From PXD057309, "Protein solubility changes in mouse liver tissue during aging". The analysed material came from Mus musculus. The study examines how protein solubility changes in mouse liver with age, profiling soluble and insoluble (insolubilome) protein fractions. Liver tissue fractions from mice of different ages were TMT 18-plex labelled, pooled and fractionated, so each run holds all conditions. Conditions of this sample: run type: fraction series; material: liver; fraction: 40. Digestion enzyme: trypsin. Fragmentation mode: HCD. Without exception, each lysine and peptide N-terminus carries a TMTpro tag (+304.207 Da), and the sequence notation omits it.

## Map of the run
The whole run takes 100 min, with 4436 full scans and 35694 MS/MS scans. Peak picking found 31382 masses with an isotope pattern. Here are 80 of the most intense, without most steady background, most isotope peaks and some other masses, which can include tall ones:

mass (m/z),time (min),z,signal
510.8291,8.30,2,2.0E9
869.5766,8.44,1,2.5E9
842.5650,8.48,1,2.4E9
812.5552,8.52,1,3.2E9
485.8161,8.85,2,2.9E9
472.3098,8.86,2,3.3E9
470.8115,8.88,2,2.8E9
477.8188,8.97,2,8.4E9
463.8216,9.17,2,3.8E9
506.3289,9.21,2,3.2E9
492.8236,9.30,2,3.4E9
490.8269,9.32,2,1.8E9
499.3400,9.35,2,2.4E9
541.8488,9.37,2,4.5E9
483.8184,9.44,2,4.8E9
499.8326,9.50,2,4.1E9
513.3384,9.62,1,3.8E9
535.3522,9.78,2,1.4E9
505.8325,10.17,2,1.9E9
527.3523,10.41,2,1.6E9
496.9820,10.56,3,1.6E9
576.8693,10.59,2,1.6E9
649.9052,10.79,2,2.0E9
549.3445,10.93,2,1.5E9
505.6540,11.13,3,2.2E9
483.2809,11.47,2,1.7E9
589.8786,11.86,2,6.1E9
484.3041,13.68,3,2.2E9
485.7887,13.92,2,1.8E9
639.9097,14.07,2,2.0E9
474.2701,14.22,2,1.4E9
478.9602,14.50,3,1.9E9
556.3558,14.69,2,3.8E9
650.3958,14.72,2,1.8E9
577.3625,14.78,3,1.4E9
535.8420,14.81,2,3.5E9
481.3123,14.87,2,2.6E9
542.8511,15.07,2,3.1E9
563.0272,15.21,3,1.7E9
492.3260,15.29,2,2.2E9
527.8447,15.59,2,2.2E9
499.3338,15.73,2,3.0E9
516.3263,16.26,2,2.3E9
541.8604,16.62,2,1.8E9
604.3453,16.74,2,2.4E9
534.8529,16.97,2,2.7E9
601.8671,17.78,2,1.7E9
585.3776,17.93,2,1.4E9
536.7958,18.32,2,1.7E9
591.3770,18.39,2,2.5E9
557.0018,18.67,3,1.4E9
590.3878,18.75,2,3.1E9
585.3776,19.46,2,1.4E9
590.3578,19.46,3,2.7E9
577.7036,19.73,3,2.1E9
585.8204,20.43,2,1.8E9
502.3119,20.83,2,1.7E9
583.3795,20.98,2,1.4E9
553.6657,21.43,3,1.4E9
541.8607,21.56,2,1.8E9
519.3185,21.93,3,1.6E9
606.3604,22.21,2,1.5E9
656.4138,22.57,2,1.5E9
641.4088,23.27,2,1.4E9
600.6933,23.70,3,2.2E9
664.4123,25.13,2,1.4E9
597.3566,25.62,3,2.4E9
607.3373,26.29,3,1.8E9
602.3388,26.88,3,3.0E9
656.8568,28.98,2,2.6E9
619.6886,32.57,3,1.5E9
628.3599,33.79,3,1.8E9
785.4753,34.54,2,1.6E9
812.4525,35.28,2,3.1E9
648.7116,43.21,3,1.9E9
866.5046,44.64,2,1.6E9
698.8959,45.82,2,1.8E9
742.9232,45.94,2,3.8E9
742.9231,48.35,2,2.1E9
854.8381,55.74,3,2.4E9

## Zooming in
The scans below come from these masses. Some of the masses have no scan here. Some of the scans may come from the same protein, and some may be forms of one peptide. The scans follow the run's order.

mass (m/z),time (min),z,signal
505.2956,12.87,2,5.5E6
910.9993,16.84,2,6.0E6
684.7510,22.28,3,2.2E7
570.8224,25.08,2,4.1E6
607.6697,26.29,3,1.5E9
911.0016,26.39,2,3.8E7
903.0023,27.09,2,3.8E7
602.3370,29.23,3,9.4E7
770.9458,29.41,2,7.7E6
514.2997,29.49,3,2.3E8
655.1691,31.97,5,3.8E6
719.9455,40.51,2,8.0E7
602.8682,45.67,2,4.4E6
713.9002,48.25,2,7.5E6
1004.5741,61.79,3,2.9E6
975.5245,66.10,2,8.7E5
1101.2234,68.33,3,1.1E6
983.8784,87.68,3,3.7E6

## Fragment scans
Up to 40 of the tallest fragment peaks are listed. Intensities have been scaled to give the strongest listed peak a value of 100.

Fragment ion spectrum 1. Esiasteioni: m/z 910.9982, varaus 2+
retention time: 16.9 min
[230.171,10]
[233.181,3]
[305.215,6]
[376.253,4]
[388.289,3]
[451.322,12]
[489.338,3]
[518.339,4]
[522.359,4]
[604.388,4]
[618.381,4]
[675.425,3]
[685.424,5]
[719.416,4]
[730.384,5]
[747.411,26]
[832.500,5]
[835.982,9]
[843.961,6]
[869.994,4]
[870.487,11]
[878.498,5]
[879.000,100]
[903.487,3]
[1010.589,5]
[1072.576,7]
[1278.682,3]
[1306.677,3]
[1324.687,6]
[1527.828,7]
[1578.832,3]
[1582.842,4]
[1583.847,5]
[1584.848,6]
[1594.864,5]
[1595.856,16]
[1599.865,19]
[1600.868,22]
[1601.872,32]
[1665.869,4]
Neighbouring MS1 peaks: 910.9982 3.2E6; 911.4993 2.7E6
Identified fragments:
- 305.215: whole tag
- 451.322: y1
- 518.339: b2
- 522.359: y2
- 604.388: a3
- 685.424: y3
- 719.416: a4
- 730.384: y9^2
- 747.411: b4
- 879.000: precursor-CH4SO^2
- 1010.589: y6-CH4SO
- 1072.576: b7-CH4SO
- 1306.677: b9-CH4SO
ID: GRNDLM(+15.99)EYAK, strong, 90%

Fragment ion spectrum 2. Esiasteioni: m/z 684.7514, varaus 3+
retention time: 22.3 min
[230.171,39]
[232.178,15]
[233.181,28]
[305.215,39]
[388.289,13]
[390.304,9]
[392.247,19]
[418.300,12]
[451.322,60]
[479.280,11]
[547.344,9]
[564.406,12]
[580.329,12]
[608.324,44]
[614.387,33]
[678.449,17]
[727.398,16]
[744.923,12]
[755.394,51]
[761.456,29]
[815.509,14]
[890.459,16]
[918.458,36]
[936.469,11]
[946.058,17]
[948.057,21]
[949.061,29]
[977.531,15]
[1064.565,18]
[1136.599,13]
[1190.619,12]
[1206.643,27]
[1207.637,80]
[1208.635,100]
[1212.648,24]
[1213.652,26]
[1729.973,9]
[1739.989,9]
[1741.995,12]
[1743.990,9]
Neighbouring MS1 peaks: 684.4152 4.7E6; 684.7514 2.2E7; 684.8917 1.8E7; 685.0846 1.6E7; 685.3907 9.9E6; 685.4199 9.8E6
Identified fragments:
- 305.215: whole tag
- 390.304: a1
- 418.300: b1
- 451.322: y1
- 547.344: b2
- 564.406: y2
- 678.449: y3
- 744.923: b7^2
- 815.509: y4
ID: IEEEKHNLK, strong, 90%

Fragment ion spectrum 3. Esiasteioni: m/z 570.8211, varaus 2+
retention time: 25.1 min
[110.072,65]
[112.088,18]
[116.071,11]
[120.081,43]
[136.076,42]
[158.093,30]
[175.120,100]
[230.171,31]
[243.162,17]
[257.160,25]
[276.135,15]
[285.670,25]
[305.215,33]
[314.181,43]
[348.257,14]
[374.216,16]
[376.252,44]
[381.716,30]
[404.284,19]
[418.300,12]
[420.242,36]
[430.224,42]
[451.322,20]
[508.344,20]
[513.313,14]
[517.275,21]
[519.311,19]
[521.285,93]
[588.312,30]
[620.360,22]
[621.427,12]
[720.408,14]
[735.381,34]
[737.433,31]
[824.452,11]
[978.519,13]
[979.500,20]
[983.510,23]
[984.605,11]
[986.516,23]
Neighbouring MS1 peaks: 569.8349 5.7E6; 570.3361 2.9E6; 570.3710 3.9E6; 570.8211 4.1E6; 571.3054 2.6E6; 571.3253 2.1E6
Identified fragments:
- 112.088: Imm-R-NH3
- 120.081: Imm-F
- 158.093: y1-NH3
- 175.120: y1
- 276.135: int. FGA
- 305.215: whole tag
- 374.216: y4
- 418.300: b1
- 521.285: y5
- 620.360: b3
- 824.452: b5
ID: LSDFGAAR, very strong, 99%

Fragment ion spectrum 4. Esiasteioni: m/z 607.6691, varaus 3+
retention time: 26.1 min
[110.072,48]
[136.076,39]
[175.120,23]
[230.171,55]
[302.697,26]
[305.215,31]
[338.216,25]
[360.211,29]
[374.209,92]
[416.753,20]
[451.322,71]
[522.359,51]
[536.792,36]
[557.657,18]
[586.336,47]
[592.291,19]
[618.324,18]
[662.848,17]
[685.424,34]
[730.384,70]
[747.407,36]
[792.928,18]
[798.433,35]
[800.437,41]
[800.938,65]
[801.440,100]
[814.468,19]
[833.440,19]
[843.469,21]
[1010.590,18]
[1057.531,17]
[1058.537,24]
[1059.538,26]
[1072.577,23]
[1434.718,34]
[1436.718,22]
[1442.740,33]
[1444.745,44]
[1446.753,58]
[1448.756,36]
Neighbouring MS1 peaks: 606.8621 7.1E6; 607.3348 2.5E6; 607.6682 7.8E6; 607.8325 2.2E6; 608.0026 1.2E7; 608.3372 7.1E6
Same neutral mass as scan 1, at another charge, but 9 min later. The peaks in common include that scan's b4, y1, y2, y3 and y9^2.
Identified fragments:
- 136.076: Imm-Y
- 305.215: whole tag
- 374.209: b4^2
- 451.322: y1
- 522.359: y2
- 586.336: precursor-CH4SO^3
- 685.424: y3
- 730.384: y9^2
- 747.407: b4
- 814.468: y4
- 843.469: b5-NH3
- 1010.590: y6-CH4SO
- 1072.577: b7-CH4SO
- 1442.740: y9-NH3
ID: GRNDLM(+15.99)EYAK, very strong, 99%

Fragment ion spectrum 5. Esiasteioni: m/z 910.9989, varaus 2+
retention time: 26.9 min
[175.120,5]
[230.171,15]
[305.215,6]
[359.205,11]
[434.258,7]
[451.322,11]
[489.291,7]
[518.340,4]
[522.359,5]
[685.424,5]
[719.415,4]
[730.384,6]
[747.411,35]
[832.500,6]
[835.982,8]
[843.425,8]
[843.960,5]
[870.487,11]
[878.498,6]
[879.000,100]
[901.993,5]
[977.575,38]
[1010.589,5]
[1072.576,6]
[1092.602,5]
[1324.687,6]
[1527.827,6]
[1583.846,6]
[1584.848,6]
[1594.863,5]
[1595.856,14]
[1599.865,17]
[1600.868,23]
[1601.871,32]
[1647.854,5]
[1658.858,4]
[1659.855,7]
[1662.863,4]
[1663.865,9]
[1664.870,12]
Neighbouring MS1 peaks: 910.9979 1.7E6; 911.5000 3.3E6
Same precursor as scan 1, but 10 min later. Recurring here: that scan's b2, b4, y1, y2, y3 and y9^2.
Identified fragments:
- 305.215: whole tag
- 451.322: y1
- 518.340: b2
- 522.359: y2
- 685.424: y3
- 719.415: a4
- 730.384: y9^2
- 747.411: b4
- 879.000: precursor-CH4SO^2
- 901.993: precursor-H2O^2
- 1010.589: y6-CH4SO
- 1072.576: b7-CH4SO
ID: GRNDLM(+15.99)EYAK, strong, 90%

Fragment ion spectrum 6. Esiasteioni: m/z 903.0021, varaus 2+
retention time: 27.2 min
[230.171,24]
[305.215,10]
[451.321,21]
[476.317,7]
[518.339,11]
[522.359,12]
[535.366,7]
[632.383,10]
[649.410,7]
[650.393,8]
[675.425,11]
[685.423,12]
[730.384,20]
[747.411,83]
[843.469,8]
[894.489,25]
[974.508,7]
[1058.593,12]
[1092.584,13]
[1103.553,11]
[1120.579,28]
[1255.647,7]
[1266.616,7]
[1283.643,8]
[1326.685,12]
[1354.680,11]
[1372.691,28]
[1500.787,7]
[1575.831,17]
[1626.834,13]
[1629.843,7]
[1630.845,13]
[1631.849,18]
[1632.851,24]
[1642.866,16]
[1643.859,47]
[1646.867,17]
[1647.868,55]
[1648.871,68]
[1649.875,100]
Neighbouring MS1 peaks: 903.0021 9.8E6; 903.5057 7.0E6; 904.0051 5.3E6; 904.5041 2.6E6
Compared with scan 1, this peptide measures about 15.99 Da lighter. Recurring here: that scan's b2, b4, y1, y2 and y3.
Identified fragments:
- 305.215: whole tag
- 451.321: y1
- 518.339: b2
- 522.359: y2
- 632.383: b3
- 685.423: y3
- 730.384: b4-NH3
- 747.411: b4
- 843.469: b5-NH3
- 894.489: precursor-NH3^2
- 974.508: b6-NH3
- 1058.593: y6
- 1092.584: a7
- 1103.553: b7-NH3
- 1120.579: b7
- 1255.647: a8
- 1266.616: b8-NH3
- 1283.643: b8
- 1326.685: a9
- 1354.680: b9
ID: GRNDLMEYAK, very strong, 99%

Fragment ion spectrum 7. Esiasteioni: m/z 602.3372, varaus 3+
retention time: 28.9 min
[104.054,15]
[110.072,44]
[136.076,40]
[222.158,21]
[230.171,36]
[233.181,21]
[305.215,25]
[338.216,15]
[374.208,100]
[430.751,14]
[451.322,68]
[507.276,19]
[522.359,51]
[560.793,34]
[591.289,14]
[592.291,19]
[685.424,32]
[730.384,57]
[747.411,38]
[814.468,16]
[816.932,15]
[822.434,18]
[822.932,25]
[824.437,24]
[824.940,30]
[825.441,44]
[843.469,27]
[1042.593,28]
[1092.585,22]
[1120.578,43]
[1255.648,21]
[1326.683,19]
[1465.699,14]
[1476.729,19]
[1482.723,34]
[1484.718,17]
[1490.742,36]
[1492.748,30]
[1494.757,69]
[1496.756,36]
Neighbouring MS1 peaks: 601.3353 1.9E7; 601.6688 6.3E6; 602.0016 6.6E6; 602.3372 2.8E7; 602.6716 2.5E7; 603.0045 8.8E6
Same neutral mass as scan 6, at another charge, but 2 min later. Recurring here: that scan's b4, b7, y1, y2 and y3.
Identified fragments:
- 104.054: Imm-M
- 136.076: Imm-Y
- 305.215: whole tag
- 374.208: b4^2
- 430.751: b5^2
- 451.322: y1
- 522.359: y2
- 560.793: b7^2
- 685.424: y3
- 730.384: b4-NH3
- 747.411: b4
- 814.468: y4
- 843.469: b5-NH3
- 1092.585: a7
- 1120.578: b7
ID: GRNDLMEYAK, very strong, 99%

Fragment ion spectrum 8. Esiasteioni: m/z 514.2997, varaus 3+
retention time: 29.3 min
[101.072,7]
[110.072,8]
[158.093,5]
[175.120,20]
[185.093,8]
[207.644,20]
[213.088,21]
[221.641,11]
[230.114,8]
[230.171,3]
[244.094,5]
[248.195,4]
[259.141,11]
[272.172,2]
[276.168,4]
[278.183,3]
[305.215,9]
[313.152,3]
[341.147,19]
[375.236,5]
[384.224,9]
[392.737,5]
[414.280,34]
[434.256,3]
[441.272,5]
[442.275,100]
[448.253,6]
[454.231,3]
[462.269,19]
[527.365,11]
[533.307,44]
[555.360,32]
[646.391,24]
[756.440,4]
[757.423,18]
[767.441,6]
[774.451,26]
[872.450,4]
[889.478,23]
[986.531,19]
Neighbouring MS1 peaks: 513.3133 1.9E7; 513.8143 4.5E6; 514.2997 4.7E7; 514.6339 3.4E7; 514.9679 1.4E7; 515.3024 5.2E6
Identified fragments:
- 101.072: Imm-Q
- 110.072: Imm-H
- 158.093: y1-NH3
- 175.120: y1
- 185.093: int. PD-CO
- 213.088: int. PD
- 221.641: b1^2
- 244.094: int. DQ
- 259.141: y2-NH3
- 276.168: y2
- 278.183: b2^2
- 305.215: whole tag
- 341.147: int. PDQ
- 375.236: y3
- 384.224: b4^2
- 414.280: a1
- 442.275: b1
- 448.253: b5^2
- 454.231: int. LPDQ
- 462.269: y4
- 527.365: a2
- 533.307: y5
- 555.360: b2
- 646.391: y6
- 756.440: y7-H2O
- 757.423: y7-NH3
- 767.441: b4
- 774.451: y7
- 872.450: y8-NH3
- 889.478: y8
- 986.531: y9
ID: HLPDQLASVTR, very strong, 99%

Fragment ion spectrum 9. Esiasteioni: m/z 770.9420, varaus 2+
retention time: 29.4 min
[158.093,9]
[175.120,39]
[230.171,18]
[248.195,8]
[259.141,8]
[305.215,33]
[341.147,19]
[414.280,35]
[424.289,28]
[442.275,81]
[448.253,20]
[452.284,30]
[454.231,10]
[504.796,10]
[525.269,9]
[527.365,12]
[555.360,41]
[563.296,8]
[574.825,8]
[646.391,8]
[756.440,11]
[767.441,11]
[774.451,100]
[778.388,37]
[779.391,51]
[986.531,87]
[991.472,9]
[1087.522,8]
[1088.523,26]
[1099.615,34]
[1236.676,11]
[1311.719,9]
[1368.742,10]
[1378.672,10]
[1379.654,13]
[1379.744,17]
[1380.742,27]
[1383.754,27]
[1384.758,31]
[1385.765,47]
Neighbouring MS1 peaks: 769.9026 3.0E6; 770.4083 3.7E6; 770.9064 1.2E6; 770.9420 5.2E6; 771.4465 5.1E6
Same neutral mass as scan 8, in a different charge state and at about the same time. The peaks in common include scan 8's b1, b2, b4, b5^2, y1, y6, y7 and y9.
Identified fragments:
- 158.093: y1-NH3
- 175.120: y1
- 259.141: y2-NH3
- 305.215: whole tag
- 341.147: int. PDQ
- 414.280: a1
- 442.275: b1
- 448.253: b5^2
- 454.231: int. LPDQ
- 504.796: b6^2
- 525.269: int. PDQLA
- 527.365: a2
- 555.360: b2
- 574.825: b8-H2O^2
- 646.391: y6
- 756.440: y7-H2O
- 767.441: b4
- 774.451: y7
- 986.531: y9
- 1099.615: y10
ID: HLPDQLASVTR, strong, 90%

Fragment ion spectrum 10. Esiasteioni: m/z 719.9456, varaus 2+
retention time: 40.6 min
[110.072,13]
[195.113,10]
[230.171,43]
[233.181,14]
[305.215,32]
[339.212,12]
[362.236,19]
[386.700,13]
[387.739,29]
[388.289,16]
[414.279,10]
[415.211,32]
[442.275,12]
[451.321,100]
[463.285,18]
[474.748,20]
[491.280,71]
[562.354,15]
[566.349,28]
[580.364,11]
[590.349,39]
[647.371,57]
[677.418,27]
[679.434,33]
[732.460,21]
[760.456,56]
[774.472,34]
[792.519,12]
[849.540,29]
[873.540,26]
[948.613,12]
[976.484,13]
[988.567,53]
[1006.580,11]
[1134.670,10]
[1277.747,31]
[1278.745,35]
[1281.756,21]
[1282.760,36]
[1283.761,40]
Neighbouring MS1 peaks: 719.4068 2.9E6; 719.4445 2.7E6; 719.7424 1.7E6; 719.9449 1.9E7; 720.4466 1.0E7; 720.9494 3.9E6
Identified fragments:
- 305.215: whole tag
- 362.236: b1
- 451.321: y1
- 463.285: a2
- 491.280: b2
- 562.354: a3
- 566.349: y2
- 590.349: b3
- 647.371: b4
- 679.434: y3
- 732.460: a5
- 760.456: b5
- 792.519: y4
- 849.540: y5
- 873.540: b6
- 948.613: y6
- 988.567: b7
ID: GEVGLLDK, very strong, 99%

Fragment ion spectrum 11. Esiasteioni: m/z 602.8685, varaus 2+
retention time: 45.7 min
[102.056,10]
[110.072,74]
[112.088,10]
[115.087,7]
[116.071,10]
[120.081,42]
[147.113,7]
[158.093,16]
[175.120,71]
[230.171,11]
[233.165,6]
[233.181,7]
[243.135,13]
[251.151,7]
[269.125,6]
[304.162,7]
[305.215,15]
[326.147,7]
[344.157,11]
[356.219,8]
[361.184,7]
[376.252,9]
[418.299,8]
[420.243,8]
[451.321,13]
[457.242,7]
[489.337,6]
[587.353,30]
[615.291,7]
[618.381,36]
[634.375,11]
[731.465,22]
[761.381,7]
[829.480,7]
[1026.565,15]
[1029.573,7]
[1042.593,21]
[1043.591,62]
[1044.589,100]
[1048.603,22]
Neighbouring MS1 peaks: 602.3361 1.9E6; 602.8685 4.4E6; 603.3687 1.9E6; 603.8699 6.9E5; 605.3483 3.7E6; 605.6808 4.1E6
Identified fragments:
- 102.056: Imm-E
- 112.088: Imm-R-NH3
- 158.093: y1-NH3
- 175.120: y1
- 304.162: y2
- 305.215: whole tag
- 344.157: y3-NH3
- 356.219: int. LEL
- 361.184: y3
- 376.252: b1
- 457.242: y4-NH3
- 489.337: b2
- 587.353: y5
- 618.381: b3
- 731.465: b4
- 829.480: y7
ID: ALELLGER, very strong, 99%

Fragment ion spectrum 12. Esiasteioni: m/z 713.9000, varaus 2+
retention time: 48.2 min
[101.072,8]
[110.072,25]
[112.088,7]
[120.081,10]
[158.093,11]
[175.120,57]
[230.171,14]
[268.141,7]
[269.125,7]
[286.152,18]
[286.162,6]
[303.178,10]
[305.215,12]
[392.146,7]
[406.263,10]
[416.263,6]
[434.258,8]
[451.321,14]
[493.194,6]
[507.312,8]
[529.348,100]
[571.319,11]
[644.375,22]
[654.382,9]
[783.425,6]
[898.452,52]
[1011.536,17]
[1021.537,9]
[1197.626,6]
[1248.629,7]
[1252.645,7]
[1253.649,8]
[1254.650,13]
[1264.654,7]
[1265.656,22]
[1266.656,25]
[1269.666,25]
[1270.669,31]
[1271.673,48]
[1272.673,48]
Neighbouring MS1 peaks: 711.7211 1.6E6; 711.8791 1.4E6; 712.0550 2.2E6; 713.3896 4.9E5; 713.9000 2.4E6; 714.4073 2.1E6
Identified fragments:
- 101.072: Imm-Q
- 112.088: Imm-R-NH3
- 120.081: Imm-F
- 158.093: y1-NH3
- 175.120: y1
- 286.152: y2-NH3
- 303.178: y2
- 305.215: whole tag
- 392.146: int. FED
- 406.263: b1
- 416.263: y3
- 493.194: int. TFED
- 507.312: b2
- 529.348: y4
- 644.375: y5
- 654.382: b3
- 783.425: b4
- 898.452: b5
- 1011.536: b6
- 1021.537: y8
ID: TTFEDLIQR, very strong, 99%

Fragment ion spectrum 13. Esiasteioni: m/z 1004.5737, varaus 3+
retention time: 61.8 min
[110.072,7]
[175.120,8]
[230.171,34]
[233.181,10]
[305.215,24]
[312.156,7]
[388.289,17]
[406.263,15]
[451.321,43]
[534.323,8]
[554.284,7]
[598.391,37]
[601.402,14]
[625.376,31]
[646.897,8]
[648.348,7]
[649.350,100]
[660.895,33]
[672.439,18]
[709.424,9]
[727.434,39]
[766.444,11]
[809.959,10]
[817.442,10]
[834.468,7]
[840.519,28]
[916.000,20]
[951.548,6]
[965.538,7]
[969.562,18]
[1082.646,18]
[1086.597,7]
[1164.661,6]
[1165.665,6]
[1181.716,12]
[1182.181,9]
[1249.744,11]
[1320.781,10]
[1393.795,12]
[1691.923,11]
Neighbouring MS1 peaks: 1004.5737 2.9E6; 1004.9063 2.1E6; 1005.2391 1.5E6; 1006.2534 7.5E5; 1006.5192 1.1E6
Identified fragments:
- 305.215: whole tag
- 312.156: int. PDV
- 406.263: b1
- 451.321: y1
- 534.323: b2
- 554.284: int. PDVLE
- 598.391: y2
- 601.402: int. PAK
- 625.376: b6^2
- 649.350: b3
- 660.895: b7^2
- 672.439: int. PAKA
- 709.424: b8^2
- 727.434: y3
- 766.444: b9^2
- 809.959: b10^2
- 817.442: b5
- 840.519: y4
- 916.000: b12^2
- 951.548: y5-H2O
- 965.538: b13^2
- 969.562: y5
- 1082.646: y6
- 1086.597: b15^2
- 1181.716: y7
- 1182.181: y16^2
- 1249.744: b6
- 1320.781: b7
- 1393.795: y9
- 1691.923: y12
ID: TQDPAKAPNSPDVLEIEFK, very strong, 99%

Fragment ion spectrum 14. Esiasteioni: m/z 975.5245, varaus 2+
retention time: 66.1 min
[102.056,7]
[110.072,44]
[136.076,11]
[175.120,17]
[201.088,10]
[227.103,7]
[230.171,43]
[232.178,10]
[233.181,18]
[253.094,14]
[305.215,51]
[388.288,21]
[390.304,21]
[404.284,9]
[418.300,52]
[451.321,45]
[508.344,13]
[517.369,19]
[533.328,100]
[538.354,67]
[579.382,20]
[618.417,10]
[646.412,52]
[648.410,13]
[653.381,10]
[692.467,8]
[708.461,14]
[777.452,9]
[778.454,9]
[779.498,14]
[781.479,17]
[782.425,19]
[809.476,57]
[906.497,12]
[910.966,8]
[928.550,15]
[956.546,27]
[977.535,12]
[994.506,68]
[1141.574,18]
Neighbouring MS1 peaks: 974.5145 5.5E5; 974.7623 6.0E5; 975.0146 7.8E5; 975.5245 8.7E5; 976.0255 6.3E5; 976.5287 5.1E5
Identified fragments:
- 102.056: Imm-E
- 136.076: Imm-Y
- 305.215: whole tag
- 390.304: a1
- 418.300: b1
- 451.321: y1
- 533.328: b2
- 538.354: y2
- 618.417: a3
- 646.412: b3
- 653.381: y3
- 781.479: a4
- 782.425: y4
- 809.476: b4
- 928.550: a5
- 956.546: b5
- 994.506: y6
- 1141.574: y7
ID: LDIYFPDEDSK, very strong, 99%

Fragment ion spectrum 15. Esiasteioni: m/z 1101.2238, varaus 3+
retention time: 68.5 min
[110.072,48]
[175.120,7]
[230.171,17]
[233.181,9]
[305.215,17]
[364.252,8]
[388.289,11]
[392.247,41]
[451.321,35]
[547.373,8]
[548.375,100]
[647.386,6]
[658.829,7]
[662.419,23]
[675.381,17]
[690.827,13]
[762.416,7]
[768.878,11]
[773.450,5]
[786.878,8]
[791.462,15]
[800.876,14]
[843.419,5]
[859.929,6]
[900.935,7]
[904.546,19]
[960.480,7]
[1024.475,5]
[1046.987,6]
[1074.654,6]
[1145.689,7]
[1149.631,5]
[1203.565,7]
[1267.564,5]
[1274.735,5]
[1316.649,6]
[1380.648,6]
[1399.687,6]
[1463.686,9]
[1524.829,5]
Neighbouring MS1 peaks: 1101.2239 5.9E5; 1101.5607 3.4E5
Identified fragments:
- 110.072: Imm-H
- 305.215: whole tag
- 364.252: a1
- 392.247: b1
- 451.321: y1
- 548.375: y2
- 647.386: a3
- 662.419: y3
- 675.381: b3
- 762.416: b4
- 773.450: y4-H2O
- 791.462: y4
- 904.546: y5
- 960.480: b6-CH4SO
- 1024.475: b6
- 1074.654: y7
- 1145.689: y8
- 1203.565: b8-CH4SO
- 1267.564: b8
- 1274.735: y9
- 1316.649: b9-CH4SO
- 1380.648: b9
- 1463.686: b10-CH4SO
- 1524.829: y11
ID: SPWSM(+15.99)DENLM(+15.99)HISYEAGILENPK, very strong, 98%

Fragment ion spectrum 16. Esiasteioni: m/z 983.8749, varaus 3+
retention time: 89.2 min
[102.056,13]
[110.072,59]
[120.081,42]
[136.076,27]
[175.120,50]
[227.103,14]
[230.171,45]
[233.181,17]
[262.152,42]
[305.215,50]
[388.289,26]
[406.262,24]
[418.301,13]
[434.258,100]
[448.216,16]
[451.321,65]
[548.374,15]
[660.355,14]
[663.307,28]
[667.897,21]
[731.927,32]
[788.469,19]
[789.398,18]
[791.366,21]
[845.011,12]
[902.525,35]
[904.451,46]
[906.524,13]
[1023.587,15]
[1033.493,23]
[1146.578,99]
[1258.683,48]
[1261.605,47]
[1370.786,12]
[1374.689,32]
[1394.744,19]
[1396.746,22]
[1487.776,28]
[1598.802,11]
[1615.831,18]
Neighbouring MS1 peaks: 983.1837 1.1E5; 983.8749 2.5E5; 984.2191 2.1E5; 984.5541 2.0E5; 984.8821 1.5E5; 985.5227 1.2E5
Identified fragments:
- 102.056: Imm-E
- 175.120: y1
- 227.103: int. PE
- 262.152: y2
- 305.215: whole tag
- 406.262: a1
- 434.258: b1
- 448.216: y4
- 660.355: b3
- 663.307: y6
- 667.897: b6^2
- 731.927: b7^2
- 788.469: b8^2
- 789.398: b4
- 791.366: y7
- 845.011: b9^2
- 902.525: b10^2
- 904.451: y8
- 1023.587: b12^2
- 1033.493: y9
- 1146.578: y10
- 1258.683: y19^2
- 1261.605: y11
- 1374.689: y12
- 1487.776: y13
- 1598.802: y14-NH3
- 1615.831: y14
ID: EPEELKQLLDLELQSQGESR, very strong, 99%

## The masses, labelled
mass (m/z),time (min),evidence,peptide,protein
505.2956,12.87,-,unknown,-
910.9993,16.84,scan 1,GRNDLM(+15.99)EYAK,Ass1
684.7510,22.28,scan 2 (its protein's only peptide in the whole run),IEEEKHNLK,Cyp2c23 (rests on one peptide)
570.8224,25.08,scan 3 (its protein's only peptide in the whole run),LSDFGAAR,Ikbke (rests on one peptide)
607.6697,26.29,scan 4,GRNDLM(+15.99)EYAK,Ass1
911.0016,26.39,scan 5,GRNDLM(+15.99)EYAK,Ass1
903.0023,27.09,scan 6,GRNDLMEYAK,Ass1
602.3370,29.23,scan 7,GRNDLMEYAK,Ass1
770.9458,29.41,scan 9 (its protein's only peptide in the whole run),HLPDQLASVTR,Shpk (rests on one peptide)
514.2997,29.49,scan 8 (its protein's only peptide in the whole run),HLPDQLASVTR,Shpk (rests on one peptide)
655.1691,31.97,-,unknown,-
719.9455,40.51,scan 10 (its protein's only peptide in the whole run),GEVGLLDK,Pipox (rests on one peptide)
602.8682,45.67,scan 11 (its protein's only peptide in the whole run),ALELLGER,Abca7 (rests on one peptide)
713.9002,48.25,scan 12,TTFEDLIQR,Sec31a
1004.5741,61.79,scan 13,TQDPAKAPNSPDVLEIEFK,Ass1
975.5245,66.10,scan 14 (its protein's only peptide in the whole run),LDIYFPDEDSK,Afmid (rests on one peptide)
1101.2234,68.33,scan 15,SPWSM(+15.99)DENLM(+15.99)HISYEAGILENPK,Ass1
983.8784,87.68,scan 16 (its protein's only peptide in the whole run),EPEELKQLLDLELQSQGESR,Csad (rests on one peptide)

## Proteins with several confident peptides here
- Scans 1, 4, 5, 6, 7, 13 and 15: 3 peptides of Argininosuccinate synthase (Ass1, P16460). These scans cover residues 156-165, 177-199 and 210-228 of its 412 residues.